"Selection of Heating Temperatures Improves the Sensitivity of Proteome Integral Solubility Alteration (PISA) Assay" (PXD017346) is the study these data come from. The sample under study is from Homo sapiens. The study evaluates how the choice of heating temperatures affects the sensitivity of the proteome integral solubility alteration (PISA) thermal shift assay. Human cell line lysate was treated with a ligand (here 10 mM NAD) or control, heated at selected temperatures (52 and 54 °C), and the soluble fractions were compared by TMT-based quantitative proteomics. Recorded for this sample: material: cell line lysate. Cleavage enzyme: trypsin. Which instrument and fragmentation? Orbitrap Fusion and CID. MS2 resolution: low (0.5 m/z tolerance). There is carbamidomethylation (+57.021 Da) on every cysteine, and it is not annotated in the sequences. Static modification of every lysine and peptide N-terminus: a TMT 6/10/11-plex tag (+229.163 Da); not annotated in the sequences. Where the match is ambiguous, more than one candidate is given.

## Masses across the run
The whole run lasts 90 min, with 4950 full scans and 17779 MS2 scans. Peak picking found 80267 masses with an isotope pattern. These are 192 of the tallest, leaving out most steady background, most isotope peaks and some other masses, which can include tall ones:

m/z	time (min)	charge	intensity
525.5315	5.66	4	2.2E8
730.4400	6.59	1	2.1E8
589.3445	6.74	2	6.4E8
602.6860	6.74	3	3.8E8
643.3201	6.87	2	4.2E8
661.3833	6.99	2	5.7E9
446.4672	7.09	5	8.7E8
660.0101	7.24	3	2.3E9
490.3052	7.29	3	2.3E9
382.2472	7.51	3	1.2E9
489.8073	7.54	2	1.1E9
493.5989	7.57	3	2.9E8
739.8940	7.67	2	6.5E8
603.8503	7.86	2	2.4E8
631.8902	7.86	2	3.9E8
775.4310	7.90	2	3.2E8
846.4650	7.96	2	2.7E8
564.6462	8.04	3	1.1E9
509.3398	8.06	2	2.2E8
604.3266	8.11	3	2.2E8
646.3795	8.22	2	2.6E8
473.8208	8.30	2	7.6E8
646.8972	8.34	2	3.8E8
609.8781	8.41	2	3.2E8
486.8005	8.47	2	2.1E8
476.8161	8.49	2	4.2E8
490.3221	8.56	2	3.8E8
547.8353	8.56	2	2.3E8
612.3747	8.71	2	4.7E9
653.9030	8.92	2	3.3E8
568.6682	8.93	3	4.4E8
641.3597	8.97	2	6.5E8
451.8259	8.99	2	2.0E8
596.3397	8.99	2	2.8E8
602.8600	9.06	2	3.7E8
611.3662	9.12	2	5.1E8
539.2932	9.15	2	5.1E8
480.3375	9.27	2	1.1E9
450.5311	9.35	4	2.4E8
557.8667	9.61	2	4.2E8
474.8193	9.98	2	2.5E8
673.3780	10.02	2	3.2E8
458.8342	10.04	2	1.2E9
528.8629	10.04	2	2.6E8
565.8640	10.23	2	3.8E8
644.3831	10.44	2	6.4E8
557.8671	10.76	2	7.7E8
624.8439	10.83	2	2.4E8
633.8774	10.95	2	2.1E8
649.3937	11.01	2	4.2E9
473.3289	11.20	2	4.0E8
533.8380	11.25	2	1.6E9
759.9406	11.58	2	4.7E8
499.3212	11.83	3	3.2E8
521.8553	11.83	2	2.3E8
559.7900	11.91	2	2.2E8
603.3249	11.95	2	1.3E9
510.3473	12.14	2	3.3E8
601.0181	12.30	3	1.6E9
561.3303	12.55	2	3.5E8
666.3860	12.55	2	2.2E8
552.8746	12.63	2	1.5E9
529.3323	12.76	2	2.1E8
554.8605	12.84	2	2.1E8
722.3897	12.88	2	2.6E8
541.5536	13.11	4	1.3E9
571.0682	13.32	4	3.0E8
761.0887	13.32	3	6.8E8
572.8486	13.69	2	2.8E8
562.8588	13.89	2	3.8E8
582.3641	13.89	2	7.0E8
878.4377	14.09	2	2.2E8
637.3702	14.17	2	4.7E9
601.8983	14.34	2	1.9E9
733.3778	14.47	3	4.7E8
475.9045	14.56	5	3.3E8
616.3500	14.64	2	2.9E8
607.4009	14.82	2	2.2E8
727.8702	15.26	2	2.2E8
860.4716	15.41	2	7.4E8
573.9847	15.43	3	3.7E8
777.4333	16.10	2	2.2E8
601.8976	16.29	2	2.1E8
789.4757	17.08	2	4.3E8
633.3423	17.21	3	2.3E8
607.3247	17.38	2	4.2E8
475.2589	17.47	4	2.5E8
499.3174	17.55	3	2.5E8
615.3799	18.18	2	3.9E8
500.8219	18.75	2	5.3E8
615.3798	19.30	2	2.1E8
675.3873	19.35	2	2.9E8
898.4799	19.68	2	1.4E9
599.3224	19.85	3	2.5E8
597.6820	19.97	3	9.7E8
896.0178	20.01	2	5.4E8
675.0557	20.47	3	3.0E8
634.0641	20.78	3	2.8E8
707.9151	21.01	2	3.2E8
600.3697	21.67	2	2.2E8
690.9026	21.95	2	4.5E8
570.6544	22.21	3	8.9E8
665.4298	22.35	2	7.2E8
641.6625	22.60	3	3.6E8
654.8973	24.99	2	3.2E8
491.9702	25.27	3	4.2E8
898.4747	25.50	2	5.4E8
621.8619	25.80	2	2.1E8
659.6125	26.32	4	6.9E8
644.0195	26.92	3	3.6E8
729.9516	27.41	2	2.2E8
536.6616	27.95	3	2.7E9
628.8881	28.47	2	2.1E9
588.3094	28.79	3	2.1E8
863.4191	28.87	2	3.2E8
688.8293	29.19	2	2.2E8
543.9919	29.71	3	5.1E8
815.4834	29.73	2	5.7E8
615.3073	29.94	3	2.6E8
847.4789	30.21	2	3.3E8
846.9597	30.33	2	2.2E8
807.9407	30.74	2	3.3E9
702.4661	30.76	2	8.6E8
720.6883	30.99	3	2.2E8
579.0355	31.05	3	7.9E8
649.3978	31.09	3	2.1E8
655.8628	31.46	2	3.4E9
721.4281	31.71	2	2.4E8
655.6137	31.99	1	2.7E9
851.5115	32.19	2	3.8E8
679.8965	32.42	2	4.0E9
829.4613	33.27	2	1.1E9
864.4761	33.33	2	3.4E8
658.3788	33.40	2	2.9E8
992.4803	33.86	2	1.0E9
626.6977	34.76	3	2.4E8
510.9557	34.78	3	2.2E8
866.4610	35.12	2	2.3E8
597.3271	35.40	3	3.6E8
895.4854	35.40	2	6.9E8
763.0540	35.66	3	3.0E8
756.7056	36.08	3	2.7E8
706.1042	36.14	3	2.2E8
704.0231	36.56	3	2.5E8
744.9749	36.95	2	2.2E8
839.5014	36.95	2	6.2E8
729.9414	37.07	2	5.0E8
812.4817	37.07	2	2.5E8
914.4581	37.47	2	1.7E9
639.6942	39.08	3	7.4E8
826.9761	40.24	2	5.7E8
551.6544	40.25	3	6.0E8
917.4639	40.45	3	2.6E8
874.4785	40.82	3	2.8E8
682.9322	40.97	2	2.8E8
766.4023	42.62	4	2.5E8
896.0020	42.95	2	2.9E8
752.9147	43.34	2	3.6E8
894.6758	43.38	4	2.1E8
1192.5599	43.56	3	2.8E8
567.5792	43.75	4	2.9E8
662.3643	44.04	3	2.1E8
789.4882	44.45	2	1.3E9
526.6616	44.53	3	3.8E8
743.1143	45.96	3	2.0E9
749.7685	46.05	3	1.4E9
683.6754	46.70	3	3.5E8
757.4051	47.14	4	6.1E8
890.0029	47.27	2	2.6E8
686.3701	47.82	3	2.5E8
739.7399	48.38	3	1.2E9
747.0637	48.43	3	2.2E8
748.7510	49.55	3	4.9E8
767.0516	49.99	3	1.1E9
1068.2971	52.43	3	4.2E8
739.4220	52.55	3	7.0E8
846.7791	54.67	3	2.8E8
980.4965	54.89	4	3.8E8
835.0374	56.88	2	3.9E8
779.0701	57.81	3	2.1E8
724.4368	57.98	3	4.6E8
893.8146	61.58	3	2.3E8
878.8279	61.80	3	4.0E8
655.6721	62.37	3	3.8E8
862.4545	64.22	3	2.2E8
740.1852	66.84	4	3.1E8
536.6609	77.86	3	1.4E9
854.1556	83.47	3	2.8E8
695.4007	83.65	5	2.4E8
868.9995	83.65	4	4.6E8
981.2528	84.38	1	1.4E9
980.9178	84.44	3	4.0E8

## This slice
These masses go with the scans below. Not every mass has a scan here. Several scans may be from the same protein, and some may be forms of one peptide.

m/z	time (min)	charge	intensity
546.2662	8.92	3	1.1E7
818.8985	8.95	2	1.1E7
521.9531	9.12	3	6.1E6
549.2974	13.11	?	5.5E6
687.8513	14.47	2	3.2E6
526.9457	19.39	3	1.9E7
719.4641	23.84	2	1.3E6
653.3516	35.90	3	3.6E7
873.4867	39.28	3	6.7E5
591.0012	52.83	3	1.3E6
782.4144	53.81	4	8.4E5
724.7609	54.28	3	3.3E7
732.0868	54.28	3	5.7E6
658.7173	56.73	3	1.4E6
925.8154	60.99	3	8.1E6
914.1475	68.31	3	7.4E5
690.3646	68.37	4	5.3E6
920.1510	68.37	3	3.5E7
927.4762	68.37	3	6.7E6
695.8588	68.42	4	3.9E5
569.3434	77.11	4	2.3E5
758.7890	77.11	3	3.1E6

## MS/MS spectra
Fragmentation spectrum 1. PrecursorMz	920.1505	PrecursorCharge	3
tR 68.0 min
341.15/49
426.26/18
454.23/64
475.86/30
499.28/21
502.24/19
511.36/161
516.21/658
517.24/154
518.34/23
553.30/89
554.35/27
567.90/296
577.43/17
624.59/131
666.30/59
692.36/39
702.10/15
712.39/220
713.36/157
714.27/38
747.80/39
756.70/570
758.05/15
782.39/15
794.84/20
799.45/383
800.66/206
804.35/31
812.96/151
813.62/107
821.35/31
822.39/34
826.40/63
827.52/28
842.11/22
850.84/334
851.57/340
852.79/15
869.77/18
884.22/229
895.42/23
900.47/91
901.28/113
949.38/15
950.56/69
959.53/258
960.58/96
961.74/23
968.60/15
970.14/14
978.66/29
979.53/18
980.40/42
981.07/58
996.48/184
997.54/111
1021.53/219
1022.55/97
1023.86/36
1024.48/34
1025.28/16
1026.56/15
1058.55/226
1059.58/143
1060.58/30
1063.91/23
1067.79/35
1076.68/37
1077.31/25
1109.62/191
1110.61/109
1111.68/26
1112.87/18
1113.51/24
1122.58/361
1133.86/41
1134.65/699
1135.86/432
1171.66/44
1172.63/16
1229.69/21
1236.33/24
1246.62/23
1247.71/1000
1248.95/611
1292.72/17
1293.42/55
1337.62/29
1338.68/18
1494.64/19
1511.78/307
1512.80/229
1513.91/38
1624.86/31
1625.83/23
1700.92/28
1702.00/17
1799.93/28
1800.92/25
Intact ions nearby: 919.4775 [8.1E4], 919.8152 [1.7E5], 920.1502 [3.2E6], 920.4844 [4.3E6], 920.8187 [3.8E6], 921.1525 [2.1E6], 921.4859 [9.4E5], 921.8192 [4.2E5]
Likeliest peptide: FSLDEEAILPDQIVCSPVPMLR
Estimated probability: 0.99
From: 5'-3' exoribonuclease 2 (XRN2, Q9H0D6)
Fragment annotation: 499.28 -> y4-17; 511.36 -> b7^2+; 516.21 -> y4; 517.24 -> y4 iso1; 567.90 -> b8^2+; 624.59 -> b9^2+; 692.36 -> b4; 712.39 -> y6; 756.70 -> y13^2+; 799.45 -> y7; 812.96 -> y14^2+; 821.35 -> b5; 842.11 -> b13-18^2+; 850.84 -> b13^2+; 900.47 -> b14^2+; 950.56 -> b6; 959.53 -> y8; 960.58 -> y8 iso1; 1021.53 -> b7; 1022.55 -> b7 iso1; 1058.55 -> y9; 1059.58 -> y9 iso1; 1122.58 -> b18^2+; 1134.65 -> b8; 1171.66 -> y10; 1172.63 -> y10 iso1; 1229.69 -> b9-18; 1236.33 -> b20^2+; 1247.71 -> b9; 1511.78 -> y13; 1512.80 -> y13 iso1; 1624.86 -> y14; 1625.83 -> y14 iso1; 1700.92 -> b13; 1702.00 -> b13 iso1; 1799.93 -> b14; 1800.92 -> b14 iso1

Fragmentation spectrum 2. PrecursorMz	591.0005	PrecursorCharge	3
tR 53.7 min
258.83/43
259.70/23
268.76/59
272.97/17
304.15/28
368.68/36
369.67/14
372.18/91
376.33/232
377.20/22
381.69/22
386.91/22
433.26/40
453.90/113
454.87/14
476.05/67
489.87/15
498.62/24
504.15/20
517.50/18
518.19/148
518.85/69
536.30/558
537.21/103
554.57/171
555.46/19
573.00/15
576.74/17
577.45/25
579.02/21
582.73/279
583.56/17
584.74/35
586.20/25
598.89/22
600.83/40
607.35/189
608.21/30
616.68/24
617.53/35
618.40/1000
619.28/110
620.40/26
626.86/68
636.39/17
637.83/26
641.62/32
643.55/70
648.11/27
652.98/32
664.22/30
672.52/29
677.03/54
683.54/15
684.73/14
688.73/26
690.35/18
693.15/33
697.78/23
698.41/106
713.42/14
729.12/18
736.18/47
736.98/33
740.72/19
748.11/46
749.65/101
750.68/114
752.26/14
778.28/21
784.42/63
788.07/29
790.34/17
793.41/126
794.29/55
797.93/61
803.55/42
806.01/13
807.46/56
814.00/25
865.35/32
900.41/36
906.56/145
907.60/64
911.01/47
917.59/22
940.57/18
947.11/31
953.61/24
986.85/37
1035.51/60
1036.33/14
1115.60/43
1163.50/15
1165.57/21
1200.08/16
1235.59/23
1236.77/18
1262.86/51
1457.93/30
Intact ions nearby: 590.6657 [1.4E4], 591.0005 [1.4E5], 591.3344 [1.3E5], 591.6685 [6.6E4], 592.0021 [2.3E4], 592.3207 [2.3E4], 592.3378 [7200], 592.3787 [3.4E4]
Likeliest peptide: FVIGFIEEACK
Estimated probability: 0.99
From: Symplekin (SYMPK, Q92797)
Fragment annotation: 376.33 -> y1; 433.26 -> y5^2+; 453.90 -> b6^2+; 518.19 -> y2-18 or b7^2+; 536.30 -> y2; 537.21 -> y2 iso1; 554.57 -> y7-18^2+; 582.73 -> b8^2+ or y8-18^2+; 607.35 -> y3; 608.21 -> y3 iso1; 618.40 -> b9^2+; 793.41 -> b5; 794.29 -> b5 iso1; 865.35 -> y5; 906.56 -> b6; 907.60 -> b6 iso1; 1035.51 -> b7; 1036.33 -> b7 iso1; 1235.59 -> b9; 1236.77 -> b9 iso1

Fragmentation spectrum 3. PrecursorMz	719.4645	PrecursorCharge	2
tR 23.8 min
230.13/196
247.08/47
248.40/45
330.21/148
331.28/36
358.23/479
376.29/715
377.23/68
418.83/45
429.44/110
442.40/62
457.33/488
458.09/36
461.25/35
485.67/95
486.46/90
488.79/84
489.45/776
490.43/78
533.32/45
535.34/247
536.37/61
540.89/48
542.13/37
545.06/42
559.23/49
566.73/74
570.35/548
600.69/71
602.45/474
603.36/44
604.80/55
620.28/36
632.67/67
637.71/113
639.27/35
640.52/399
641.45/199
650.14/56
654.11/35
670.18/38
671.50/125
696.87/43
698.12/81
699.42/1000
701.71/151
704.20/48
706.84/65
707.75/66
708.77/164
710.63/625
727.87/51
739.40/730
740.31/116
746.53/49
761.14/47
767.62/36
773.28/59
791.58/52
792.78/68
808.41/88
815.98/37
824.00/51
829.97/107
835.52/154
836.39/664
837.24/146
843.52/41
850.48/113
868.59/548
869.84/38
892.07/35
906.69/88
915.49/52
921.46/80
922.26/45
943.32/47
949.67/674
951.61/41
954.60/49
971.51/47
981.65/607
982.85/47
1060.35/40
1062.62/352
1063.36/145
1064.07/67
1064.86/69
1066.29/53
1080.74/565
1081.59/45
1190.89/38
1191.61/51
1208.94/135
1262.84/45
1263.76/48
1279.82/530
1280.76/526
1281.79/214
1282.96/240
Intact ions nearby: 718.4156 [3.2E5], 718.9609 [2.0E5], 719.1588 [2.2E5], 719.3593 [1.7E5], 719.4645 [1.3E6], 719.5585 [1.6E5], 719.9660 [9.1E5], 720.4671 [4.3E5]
Likeliest peptide: QVLEHLLK
Estimated probability: 0.99
From: Vacuolar-sorting protein SNF8 (SNF8, Q96H20)
Fragment annotation: 330.21 -> a1; 358.23 -> b1; 376.29 -> y1; 377.23 -> y1 iso1; 429.44 -> a2; 457.33 -> b2; 489.45 -> y2; 490.43 -> y2 iso1; 540.89 -> y7^2+; 570.35 -> b3; 602.45 -> y3; 603.36 -> y3 iso1; 699.42 -> b4; 710.63 -> precursor-18^2+; 739.40 -> y4; 740.31 -> y4 iso1; 836.39 -> b5; 837.24 -> b5 iso1; 850.48 -> y5-18; 868.59 -> y5; 949.67 -> b6; 981.65 -> y6; 982.85 -> y6 iso1; 1062.62 -> b7; 1080.74 -> y7; 1081.59 -> y7 iso1

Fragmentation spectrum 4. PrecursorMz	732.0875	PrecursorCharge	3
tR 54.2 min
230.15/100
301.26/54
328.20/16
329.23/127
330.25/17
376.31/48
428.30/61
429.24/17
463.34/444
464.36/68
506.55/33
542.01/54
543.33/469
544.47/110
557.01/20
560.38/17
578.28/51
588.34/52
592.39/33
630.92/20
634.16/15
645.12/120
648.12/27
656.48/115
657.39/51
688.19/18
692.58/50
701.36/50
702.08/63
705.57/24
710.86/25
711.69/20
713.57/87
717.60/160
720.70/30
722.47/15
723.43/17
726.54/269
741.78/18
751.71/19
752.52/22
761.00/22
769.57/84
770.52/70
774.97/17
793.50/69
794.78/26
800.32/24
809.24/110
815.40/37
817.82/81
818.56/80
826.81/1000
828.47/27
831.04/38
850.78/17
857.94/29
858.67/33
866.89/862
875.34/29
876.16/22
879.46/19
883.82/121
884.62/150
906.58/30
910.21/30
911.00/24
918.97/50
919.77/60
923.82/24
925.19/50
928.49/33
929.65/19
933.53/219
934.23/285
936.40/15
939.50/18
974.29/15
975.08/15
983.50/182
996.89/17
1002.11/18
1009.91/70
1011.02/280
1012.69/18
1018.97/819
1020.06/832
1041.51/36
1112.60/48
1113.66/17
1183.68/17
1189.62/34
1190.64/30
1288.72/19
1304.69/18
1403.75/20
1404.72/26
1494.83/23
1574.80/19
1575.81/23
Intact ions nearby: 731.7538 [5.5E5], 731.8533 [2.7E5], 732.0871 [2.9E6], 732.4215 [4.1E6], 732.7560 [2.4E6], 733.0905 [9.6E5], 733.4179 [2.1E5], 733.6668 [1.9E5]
Likeliest peptide: not identified

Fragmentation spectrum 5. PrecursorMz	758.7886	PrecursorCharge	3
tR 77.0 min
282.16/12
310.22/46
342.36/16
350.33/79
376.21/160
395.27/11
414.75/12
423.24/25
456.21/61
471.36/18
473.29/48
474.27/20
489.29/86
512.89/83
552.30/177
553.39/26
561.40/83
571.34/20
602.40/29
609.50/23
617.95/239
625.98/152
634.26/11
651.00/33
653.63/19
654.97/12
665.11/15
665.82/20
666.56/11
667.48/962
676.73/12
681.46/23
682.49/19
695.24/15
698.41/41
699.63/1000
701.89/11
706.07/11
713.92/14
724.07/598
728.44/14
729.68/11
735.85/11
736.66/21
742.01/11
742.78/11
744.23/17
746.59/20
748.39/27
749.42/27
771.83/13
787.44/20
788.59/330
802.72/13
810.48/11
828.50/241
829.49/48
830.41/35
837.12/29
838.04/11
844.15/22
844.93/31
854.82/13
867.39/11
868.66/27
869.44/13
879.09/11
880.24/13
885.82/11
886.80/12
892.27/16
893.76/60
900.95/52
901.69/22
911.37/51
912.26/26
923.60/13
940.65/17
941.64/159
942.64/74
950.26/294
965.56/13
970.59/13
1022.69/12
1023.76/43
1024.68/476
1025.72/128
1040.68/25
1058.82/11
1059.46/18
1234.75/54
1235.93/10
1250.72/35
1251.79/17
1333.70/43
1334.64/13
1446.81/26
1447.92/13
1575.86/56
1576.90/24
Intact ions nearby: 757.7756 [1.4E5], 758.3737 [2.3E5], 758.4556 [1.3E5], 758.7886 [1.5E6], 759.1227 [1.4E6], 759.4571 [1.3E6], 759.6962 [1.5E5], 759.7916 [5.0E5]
Likeliest peptide: DFQQYLPLVIEPLIK
Estimated probability: 0.99
From: Ran-binding protein 6 (RANBP6, O60518)
Fragment annotation: 350.33 -> y4^2+; 376.21 -> y1; 489.29 -> y2; 512.89 -> b6^2+; 552.30 -> b7-18^2+; 561.40 -> b7^2+; 617.95 -> b8^2+; 625.98 -> y9^2+; 667.48 -> b9^2+; 681.46 -> y4-18; 699.63 -> y4; 724.07 -> b10^2+; 748.39 -> b4; 788.59 -> b11^2+; 828.50 -> y5; 829.49 -> y5 iso1; 837.12 -> b12^2+; 893.76 -> b13^2+; 911.37 -> b5; 912.26 -> b5 iso1; 941.64 -> y6; 942.64 -> y6 iso1; 950.26 -> b14^2+; 1023.76 -> y7-17; 1024.68 -> b6; 1025.72 -> b6 iso1; 1040.68 -> y7; 1234.75 -> b8; 1235.93 -> b8 iso1; 1250.72 -> y9; 1251.79 -> y9 iso1; 1333.70 -> b9; 1334.64 -> b9 iso1; 1446.81 -> b10; 1447.92 -> b10 iso1; 1575.86 -> b11; 1576.90 -> b11 iso1

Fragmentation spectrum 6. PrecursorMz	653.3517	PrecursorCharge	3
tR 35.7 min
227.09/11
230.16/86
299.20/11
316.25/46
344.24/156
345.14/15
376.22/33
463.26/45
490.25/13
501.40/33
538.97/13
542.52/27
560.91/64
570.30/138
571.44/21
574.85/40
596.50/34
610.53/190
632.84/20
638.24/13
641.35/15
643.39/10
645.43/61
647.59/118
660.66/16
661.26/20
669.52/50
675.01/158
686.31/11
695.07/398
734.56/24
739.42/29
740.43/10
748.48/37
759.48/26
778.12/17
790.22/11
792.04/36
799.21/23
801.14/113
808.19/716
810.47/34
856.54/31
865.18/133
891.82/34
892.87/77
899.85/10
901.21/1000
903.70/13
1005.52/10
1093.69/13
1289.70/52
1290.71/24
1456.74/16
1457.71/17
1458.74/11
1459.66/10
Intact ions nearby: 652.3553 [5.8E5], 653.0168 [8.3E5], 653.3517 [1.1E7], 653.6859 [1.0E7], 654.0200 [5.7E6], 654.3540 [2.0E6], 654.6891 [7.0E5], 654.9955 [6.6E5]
Likeliest peptide: not identified

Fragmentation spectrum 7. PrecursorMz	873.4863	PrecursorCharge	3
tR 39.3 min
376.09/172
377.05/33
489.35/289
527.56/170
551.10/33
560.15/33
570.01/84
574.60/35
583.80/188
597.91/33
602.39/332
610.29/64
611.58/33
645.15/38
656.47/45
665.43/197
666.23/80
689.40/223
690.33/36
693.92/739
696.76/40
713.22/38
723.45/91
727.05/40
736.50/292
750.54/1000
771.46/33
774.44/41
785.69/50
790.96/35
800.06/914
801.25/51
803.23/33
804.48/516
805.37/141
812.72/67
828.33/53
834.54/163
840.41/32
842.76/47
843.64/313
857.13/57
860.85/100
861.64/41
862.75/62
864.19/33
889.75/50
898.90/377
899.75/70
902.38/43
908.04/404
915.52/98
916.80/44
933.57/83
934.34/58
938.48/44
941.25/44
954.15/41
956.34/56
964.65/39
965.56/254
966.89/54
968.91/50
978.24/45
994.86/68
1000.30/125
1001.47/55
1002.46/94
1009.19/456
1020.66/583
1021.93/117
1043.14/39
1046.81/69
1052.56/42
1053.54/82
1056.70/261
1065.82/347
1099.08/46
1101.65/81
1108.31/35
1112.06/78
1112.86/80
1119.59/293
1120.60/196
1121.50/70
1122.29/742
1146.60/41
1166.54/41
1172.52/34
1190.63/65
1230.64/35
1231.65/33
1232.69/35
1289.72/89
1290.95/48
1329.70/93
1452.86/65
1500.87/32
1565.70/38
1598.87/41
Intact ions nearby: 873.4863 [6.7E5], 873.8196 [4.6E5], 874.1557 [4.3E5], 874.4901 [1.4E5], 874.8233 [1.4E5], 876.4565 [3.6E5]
Likeliest peptide: VGSHITGGDIYGIVSEN(+0.98)SLIK
Estimated probability: 0.99
From: V-type proton ATPase catalytic subunit A (ATP6V1A, P38606)
Fragment annotation: 376.09 -> y1; 377.05 -> y1 iso1; 489.35 -> y2; 527.56 -> b9^2+; 583.80 -> b10^2+; 602.39 -> y3; 610.29 -> b4; 665.43 -> b11^2+; 689.40 -> y4; 690.33 -> y4 iso1; 693.92 -> b12^2+; 723.45 -> b5; 727.05 -> y11^2+; 750.54 -> b13^2+; 800.06 -> b14^2+; 804.48 -> y5; 805.37 -> y5 iso1; 834.54 -> b15-18^2+; 843.64 -> b15^2+; 898.90 -> b16-18^2+; 908.04 -> b16^2+; 915.52 -> y6-18; 933.57 -> y6; 938.48 -> b8; 965.56 -> b17^2+; 1000.30 -> b18-18^2+ or b18-17^2+; 1002.46 -> y7-18; 1009.19 -> b18^2+; 1020.66 -> y7; 1053.54 -> b9; 1056.70 -> b19-18^2+; 1065.82 -> b19^2+; 1101.65 -> y8-18; 1119.59 -> y8; 1120.60 -> y8 iso1; 1122.29 -> b20^2+; 1166.54 -> b10; 1232.69 -> y9; 1289.72 -> y10; 1329.70 -> b11; 1452.86 -> y11; 1598.87 -> b14

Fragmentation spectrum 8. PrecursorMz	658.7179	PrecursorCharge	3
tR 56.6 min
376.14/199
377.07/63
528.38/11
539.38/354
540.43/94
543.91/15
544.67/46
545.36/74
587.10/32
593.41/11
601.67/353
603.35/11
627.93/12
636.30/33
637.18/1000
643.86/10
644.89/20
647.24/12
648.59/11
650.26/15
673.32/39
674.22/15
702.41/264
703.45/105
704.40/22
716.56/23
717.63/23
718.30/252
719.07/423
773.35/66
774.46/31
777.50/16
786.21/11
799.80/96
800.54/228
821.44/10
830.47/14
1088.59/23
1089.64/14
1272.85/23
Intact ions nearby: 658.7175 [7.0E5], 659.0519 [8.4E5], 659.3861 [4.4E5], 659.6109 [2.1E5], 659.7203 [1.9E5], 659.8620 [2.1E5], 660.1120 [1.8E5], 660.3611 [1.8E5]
Likeliest peptide: VFLLQEELAYYK
Estimated probability: 0.99
From: RILP-like protein 1 (RILPL1, Q5EBL4)
Fragment annotation: 376.14 -> y1; 377.07 -> y1 iso1; 539.38 -> y2; 540.43 -> y2 iso1; 544.67 -> b7^2+; 601.67 -> b8^2+; 637.18 -> b9^2+ or y8^2+; 702.41 -> y3 or b4; 718.30 -> b10^2+; 773.35 -> y4; 774.46 -> y4 iso1; 799.80 -> b11^2+; 1088.59 -> b7; 1089.64 -> b7 iso1

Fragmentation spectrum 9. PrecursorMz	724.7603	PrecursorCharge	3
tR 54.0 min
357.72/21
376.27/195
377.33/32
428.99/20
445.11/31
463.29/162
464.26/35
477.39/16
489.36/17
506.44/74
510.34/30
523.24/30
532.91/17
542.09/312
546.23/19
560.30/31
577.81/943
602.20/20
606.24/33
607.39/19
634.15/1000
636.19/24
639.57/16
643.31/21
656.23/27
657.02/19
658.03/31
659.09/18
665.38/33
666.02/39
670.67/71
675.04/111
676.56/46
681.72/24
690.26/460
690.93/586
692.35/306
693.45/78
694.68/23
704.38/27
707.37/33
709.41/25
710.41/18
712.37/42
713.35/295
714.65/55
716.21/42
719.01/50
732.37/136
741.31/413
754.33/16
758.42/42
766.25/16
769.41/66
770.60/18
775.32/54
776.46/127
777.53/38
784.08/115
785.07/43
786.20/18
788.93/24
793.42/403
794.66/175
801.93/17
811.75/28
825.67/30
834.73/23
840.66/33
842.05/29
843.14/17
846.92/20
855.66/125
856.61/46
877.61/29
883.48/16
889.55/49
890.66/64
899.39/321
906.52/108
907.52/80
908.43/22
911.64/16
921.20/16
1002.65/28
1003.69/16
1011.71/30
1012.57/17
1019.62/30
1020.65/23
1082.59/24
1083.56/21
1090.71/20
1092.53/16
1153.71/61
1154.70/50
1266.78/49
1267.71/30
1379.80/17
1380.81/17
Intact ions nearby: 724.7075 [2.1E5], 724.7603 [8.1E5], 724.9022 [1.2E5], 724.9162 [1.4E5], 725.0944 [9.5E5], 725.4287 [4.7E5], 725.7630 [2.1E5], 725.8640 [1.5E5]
Likeliest peptide: VVDLLNQAALITNDSK
Estimated probability: 0.99
From: Symplekin (SYMPK, Q92797)
Fragment annotation: 376.27 -> y1; 377.33 -> y1 iso1; 463.29 -> y2; 464.26 -> y2 iso1; 510.34 -> y7^2+; 542.09 -> b8^2+; 560.30 -> y3-18; 577.81 -> b9^2+; 634.15 -> b10^2+; 690.26 -> b11^2+; 692.35 -> y4; 693.45 -> y4 iso1; 732.37 -> b12-18^2+ or b12-17^2+; 741.31 -> b12^2+; 769.41 -> b5; 770.60 -> b5 iso1; 776.46 -> y5-17; 777.53 -> y5-17 iso1; 793.42 -> y5; 855.66 -> b14^2+; 899.39 -> b15^2+; 906.52 -> y6; 907.52 -> y6 iso1; 1011.71 -> b7; 1012.57 -> b7 iso1; 1019.62 -> y7; 1020.65 -> y7 iso1; 1082.59 -> b8; 1083.56 -> b8 iso1; 1153.71 -> b9; 1154.70 -> b9 iso1; 1266.78 -> b10; 1267.71 -> b10 iso1; 1379.80 -> b11; 1380.81 -> b11 iso1

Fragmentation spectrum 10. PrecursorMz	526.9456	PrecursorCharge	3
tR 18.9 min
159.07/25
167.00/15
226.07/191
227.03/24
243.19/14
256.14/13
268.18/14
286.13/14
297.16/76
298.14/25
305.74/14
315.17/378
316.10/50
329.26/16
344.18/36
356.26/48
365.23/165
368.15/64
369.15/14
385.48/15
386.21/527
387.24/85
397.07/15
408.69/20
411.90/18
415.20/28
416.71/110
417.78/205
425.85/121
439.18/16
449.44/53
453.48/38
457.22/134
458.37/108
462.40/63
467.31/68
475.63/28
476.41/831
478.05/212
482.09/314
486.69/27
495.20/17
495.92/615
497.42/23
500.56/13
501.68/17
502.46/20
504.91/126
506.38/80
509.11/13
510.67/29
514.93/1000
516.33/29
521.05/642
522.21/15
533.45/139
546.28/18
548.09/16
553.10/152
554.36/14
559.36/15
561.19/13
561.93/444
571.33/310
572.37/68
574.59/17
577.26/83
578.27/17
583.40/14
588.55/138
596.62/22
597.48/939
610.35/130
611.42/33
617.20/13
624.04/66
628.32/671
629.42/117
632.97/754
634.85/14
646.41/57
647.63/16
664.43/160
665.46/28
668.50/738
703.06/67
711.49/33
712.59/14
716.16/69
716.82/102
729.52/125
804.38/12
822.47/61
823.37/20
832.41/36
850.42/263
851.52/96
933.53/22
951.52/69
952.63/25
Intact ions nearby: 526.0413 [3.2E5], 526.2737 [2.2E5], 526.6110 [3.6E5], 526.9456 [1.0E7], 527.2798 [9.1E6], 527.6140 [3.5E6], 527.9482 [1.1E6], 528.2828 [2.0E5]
Likeliest peptide: no peptide assigned

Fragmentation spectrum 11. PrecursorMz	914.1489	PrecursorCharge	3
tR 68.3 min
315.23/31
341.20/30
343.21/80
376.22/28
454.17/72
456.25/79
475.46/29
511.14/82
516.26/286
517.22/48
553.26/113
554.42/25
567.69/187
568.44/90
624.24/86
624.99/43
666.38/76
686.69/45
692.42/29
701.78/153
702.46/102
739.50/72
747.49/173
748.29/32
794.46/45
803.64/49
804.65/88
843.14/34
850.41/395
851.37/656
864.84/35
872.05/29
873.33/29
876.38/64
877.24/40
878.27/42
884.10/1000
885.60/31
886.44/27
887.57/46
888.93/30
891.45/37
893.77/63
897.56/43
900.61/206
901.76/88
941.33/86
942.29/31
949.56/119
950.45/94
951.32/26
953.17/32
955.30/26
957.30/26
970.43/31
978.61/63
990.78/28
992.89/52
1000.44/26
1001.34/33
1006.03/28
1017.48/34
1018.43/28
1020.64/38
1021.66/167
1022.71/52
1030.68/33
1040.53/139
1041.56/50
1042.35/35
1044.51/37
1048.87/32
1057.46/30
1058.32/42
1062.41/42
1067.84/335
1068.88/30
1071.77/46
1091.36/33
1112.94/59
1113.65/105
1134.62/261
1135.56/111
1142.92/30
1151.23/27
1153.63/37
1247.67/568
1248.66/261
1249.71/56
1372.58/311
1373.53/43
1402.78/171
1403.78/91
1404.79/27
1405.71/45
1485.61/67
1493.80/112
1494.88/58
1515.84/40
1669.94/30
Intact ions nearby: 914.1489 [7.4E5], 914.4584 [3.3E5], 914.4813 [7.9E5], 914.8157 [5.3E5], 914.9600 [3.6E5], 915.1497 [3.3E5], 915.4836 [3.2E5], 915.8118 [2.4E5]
Likeliest peptide: FSLDEEAILPDQIVCS(-18.01)PVPMLR
Estimated probability: 0.35
Close rivals: something else 0.65
From: 5'-3' exoribonuclease 2 (XRN2, Q9H0D6), if the peptide is right
Fragment annotation: 516.26 -> y4; 517.22 -> y4 iso1; 624.24 -> b9^2+; 692.42 -> b4; 747.49 -> y13^2+; 794.46 -> b12^2+; 851.37 -> b13^2+; 900.61 -> b14^2+; 941.33 -> y8; 942.29 -> y8 iso1; 1040.53 -> y9; 1041.56 -> y9 iso1; 1134.62 -> b8; 1153.63 -> y10; 1247.67 -> b9; 1248.66 -> b9 iso1; 1493.80 -> y13; 1494.88 -> y13 iso1

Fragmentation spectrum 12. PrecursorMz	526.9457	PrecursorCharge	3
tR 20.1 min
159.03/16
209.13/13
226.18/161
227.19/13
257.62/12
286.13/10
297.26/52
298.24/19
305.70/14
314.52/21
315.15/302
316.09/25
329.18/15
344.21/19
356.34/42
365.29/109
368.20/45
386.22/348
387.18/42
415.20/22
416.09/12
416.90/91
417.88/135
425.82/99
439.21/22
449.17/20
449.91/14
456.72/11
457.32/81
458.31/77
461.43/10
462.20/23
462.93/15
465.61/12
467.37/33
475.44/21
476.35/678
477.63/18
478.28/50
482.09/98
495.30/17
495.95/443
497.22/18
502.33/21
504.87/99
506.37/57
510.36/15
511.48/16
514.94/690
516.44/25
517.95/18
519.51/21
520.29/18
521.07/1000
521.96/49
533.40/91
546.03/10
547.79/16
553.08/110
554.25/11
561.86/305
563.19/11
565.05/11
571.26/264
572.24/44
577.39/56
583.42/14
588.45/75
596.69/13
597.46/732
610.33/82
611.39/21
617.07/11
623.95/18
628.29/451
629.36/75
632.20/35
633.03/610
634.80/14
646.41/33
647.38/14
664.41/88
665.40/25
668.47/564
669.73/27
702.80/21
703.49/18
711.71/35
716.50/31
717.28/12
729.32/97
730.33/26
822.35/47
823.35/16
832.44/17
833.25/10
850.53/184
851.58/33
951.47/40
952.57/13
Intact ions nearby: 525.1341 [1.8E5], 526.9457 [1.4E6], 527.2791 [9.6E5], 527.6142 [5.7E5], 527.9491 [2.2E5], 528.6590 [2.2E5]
Likeliest peptide: VFTSWTGGGAAAS(-18.01)R
Estimated probability: 0.90
From: Protease 1 (P15636, Achromobacter lyticus), a common contaminant
Fragment annotation: 226.18 -> y2-18; 315.15 -> y3; 365.29 -> y9^2+; 368.20 -> y4-18; 386.22 -> y4; 387.18 -> y4 iso1; 425.82 -> b5^2+; 439.21 -> y5-18; 457.32 -> y5; 476.35 -> b2; 495.95 -> b7-18^2+; 504.87 -> b7^2+; 521.07 -> precursor-18^3+; 533.40 -> b8^2+; 561.86 -> b9^2+; 571.26 -> y7; 572.24 -> y7 iso1; 577.39 -> b3; 597.46 -> b10^2+; 610.33 -> y8-18; 611.39 -> y8-18 iso1; 628.29 -> y8; 629.36 -> y8 iso1; 633.03 -> b11^2+; 646.41 -> b4-18; 647.38 -> b4-18 iso1; 664.41 -> b4; 665.40 -> b4 iso1; 668.47 -> b12^2+; 702.80 -> b13^2+; 729.32 -> y9; 730.33 -> y9 iso1; 850.53 -> b5; 851.58 -> b5 iso1; 951.47 -> b6; 952.57 -> b6 iso1

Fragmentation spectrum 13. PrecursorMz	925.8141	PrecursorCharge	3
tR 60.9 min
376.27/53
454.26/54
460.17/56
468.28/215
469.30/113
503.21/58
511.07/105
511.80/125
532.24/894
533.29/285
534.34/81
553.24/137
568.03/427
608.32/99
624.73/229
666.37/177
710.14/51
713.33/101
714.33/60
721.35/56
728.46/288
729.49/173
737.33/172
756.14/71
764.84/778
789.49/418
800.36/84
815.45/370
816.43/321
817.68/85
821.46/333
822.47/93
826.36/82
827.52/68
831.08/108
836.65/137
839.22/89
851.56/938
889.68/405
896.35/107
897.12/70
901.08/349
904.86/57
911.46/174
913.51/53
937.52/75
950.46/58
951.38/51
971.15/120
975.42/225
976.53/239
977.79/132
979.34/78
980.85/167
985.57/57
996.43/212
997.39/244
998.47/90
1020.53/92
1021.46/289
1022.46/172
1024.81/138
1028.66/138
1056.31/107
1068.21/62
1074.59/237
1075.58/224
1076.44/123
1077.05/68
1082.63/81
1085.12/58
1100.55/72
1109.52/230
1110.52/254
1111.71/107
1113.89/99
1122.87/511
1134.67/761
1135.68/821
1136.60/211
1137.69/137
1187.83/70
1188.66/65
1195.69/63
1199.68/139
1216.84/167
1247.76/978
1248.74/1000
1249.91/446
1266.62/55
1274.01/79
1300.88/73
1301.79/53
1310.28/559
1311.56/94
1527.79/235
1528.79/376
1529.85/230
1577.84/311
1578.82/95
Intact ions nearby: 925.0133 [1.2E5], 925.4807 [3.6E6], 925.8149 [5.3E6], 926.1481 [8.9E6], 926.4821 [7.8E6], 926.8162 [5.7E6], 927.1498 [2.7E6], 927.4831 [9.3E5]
Relative to scan 1, the neutral mass is about 16.99 Da heavier. The peaks in common include scan 1's b6, b7, b8, b9 and b18^2+. Shifted by that mass, divided by the ion's charge: scan 1's y13 to 1528.79, y13^2+ to 764.84.
Likeliest peptide: FSLDEEAILPDQ(+0.98)IVCSPVPM(+15.99)LR
Estimated probability: 0.85
Close rivals: something else 0.15
From: 5'-3' exoribonuclease 2 (XRN2, Q9H0D6)
Fragment annotation: 532.24 -> y4; 533.29 -> y4 iso1; 721.35 -> b11-18^2+; 728.46 -> y6; 729.49 -> y6 iso1; 764.84 -> y13^2+; 815.45 -> y7; 821.46 -> b5 or y14^2+; 851.56 -> b13^2+; 901.08 -> b14^2+; 913.51 -> y16^2+; 950.46 -> b6; 975.42 -> y8; 1021.46 -> b7; 1022.46 -> b7 iso1; 1024.81 -> b16^2+; 1074.59 -> y9; 1122.87 -> b18^2+; 1134.67 -> b8; 1247.76 -> b9; 1528.79 -> y13; 1529.85 -> y13 iso1

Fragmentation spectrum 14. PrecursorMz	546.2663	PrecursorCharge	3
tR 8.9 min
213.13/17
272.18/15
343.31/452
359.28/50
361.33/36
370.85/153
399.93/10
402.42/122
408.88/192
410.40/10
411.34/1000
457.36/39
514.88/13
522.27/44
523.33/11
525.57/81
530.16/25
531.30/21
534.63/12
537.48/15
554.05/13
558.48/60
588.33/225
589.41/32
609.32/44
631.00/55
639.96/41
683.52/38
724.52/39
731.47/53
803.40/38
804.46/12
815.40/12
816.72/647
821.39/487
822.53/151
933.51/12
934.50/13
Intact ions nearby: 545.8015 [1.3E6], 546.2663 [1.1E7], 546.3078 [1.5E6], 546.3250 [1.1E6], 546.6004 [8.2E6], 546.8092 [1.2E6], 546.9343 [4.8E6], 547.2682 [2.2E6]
Likeliest peptide: DVSGPMPDSYSPR
Estimated probability: 0.99
From: Valine--tRNA ligase (VARS1, P26640)
Fragment annotation: 272.18 -> y2; 343.31 -> b5^2+; 359.28 -> y3; 402.42 -> y7-18^2+; 408.88 -> b6^2+; 411.34 -> y7^2+; 457.36 -> b7^2+; 522.27 -> y4; 523.33 -> y4 iso1; 525.57 -> y9^2+; 558.48 -> b9^2+; 588.33 -> b4; 589.41 -> b4 iso1; 609.32 -> y5; 631.00 -> b10-18^2+; 639.96 -> b10^2+; 683.52 -> b11^2+; 724.52 -> y6; 803.40 -> y7-18; 804.46 -> y7-18 iso1; 821.39 -> y7; 822.53 -> y7 iso1

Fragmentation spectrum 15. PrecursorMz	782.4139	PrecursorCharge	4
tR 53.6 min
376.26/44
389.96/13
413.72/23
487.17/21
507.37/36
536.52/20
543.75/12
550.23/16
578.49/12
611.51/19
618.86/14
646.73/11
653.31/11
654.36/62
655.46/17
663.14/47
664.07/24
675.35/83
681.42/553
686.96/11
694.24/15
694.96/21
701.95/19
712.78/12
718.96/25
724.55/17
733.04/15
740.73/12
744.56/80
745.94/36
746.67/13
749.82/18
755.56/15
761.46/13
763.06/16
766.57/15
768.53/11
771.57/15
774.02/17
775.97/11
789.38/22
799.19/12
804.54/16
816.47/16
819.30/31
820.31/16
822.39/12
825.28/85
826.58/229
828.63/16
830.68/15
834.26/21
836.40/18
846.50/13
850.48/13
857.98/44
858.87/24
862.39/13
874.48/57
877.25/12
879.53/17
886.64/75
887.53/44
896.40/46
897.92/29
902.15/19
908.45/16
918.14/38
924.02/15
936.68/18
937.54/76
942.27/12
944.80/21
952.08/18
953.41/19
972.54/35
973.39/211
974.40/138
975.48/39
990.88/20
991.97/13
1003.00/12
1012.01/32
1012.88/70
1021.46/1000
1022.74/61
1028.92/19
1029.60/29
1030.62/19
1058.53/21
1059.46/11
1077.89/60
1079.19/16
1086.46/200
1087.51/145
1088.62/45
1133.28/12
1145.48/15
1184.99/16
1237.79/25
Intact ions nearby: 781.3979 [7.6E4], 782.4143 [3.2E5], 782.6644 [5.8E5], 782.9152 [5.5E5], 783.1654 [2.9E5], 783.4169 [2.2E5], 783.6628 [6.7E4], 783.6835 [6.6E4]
Likeliest peptide: CCLYFIPATGHSLRPLDIEFMK
Estimated probability: 0.99
From: Septin-9 (SEPTIN9, Q9UHD8)
Fragment annotation: 376.26 -> y1; 507.37 -> y2; 654.36 -> y3; 655.46 -> y3 iso1; 663.14 -> b3; 664.07 -> b3 iso1; 675.35 -> y16-18^3+ or y16-17^3+; 681.42 -> y16^3+; 745.94 -> y10^2+; 789.38 -> y11^2+; 825.28 -> b19^3+; 857.98 -> y12^2+; 886.64 -> y13^2+; 896.40 -> y5; 972.54 -> y15^2+; 973.39 -> b5; 974.40 -> b5 iso1; 1012.01 -> y16-18^2+; 1021.46 -> y16^2+; 1086.46 -> b6; 1087.51 -> b6 iso1

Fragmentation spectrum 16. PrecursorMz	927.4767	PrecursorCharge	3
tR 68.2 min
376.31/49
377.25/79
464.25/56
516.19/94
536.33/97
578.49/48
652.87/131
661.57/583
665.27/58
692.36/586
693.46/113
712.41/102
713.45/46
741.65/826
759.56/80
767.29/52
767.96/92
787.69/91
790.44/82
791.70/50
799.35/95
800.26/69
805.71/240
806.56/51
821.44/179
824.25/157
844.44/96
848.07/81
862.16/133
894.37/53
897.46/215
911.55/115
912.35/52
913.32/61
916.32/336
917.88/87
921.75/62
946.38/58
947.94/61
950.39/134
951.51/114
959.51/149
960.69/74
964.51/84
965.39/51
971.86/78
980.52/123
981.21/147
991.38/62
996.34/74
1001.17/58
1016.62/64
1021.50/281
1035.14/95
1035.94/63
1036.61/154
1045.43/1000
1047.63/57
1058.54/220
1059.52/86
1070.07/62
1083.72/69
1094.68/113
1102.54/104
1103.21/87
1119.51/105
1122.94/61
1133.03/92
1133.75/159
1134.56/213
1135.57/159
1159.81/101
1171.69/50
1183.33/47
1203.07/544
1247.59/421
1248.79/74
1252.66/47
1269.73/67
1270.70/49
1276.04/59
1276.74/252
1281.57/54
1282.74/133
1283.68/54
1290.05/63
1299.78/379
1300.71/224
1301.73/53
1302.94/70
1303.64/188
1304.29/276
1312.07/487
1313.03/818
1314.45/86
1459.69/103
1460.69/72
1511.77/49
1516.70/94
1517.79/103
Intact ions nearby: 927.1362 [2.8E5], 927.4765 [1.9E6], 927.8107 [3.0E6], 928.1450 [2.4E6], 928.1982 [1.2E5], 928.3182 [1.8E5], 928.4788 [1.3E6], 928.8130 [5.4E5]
Relative to scan 1, this peptide measures about 21.98 Da heavier. Shared peaks include that scan's b7, b8, y4, y6, y7, y8, y9 and y10. Shifted by that mass, divided by the ion's charge: scan 1's b13^2+ to 862.16, b14^2+ to 911.55, y13^2+ to 767.29, y14^2+ to 824.25.
Likeliest peptide: FSLDEEAILPDQIVCSPVPMLR + a sodium ion in place of a proton (+21.982 Da) (site open)
Estimated probability: 0.90
From: 5'-3' exoribonuclease 2 (XRN2, Q9H0D6)
Fragment annotation: 377.25 -> b1; 464.25 -> b2; 516.19 -> y4; 692.36 -> b4; 693.46 -> b4 iso1; 712.41 -> y6; 713.45 -> y6 iso1; 741.65 -> b11^2+; 767.29 -> y13^2+; 799.35 -> y7; 805.71 -> b12^2+; 821.44 -> b5; 824.25 -> y14^2+; 862.16 -> b13^2+; 911.55 -> b14^2+; 916.32 -> y16^2+; 950.39 -> b6; 959.51 -> y8; 960.69 -> y8 iso1; 980.52 -> y17^2+; 991.38 -> b15^2+; 1021.50 -> b7; 1035.14 -> b16^2+; 1045.43 -> y18^2+; 1058.54 -> y9; 1059.52 -> y9 iso1; 1083.72 -> b17^2+; 1102.54 -> y19^2+; 1133.03 -> b18^2+; 1134.56 -> b8; 1135.57 -> b8 iso1; 1171.69 -> y10; 1203.07 -> y21^2+; 1247.59 -> b9 or b20^2+; 1299.78 -> y11; 1300.71 -> y11 iso1; 1303.64 -> b21^2+; 1516.70 -> y13-17; 1517.79 -> y13-17 iso1

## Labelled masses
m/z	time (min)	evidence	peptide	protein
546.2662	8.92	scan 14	DVSGPMPDSYSPR	VARS1
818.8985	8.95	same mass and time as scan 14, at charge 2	DVSGPMPDSYSPR	VARS1
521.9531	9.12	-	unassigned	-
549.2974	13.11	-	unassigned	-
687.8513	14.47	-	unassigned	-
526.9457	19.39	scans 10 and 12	VFTSWTGGGAAAS(-18.01)R	Protease 1 (P15636) of Achromobacter lyticus, a contaminant
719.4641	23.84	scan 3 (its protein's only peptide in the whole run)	QVLEHLLK	SNF8 (rests on one peptide)
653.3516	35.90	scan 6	unassigned	-
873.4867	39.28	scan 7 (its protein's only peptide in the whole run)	VGSHITGGDIYGIVSEN(+0.98)SLIK	ATP6V1A (rests on one peptide)
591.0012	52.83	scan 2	FVIGFIEEACK	SYMPK
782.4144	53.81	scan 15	CCLYFIPATGHSLRPLDIEFMK	SEPTIN9
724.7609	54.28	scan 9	VVDLLNQAALITNDSK	SYMPK
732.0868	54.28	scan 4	unassigned	-
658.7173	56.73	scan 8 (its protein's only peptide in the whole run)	VFLLQEELAYYK	RILPL1 (rests on one peptide)
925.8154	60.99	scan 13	FSLDEEAILPDQ(+0.98)IVCSPVPM(+15.99)LR	XRN2
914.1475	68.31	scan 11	FSLDEEAILPDQIVCS(-18.01)PVPMLR (only a guess)	XRN2, if the peptide is right
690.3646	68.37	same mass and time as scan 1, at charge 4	FSLDEEAILPDQIVCSPVPMLR	XRN2
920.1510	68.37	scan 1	FSLDEEAILPDQIVCSPVPMLR	XRN2
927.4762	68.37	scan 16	FSLDEEAILPDQIVCSPVPMLR, carrying a sodium ion in place of a proton (+21.982 Da) at an undetermined site	XRN2
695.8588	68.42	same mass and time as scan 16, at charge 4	FSLDEEAILPDQIVCSPVPMLR with a sodium ion in place of a proton (+21.982 Da) (unlocalised)	XRN2
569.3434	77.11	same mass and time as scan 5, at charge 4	DFQQYLPLVIEPLIK	RANBP6
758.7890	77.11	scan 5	DFQQYLPLVIEPLIK	RANBP6

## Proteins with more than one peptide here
- Scans 2 and 9: 2 peptides of Symplekin (SYMPK, Q92797). These scans cover residues 36-51 and 91-101 of its 1274 residues.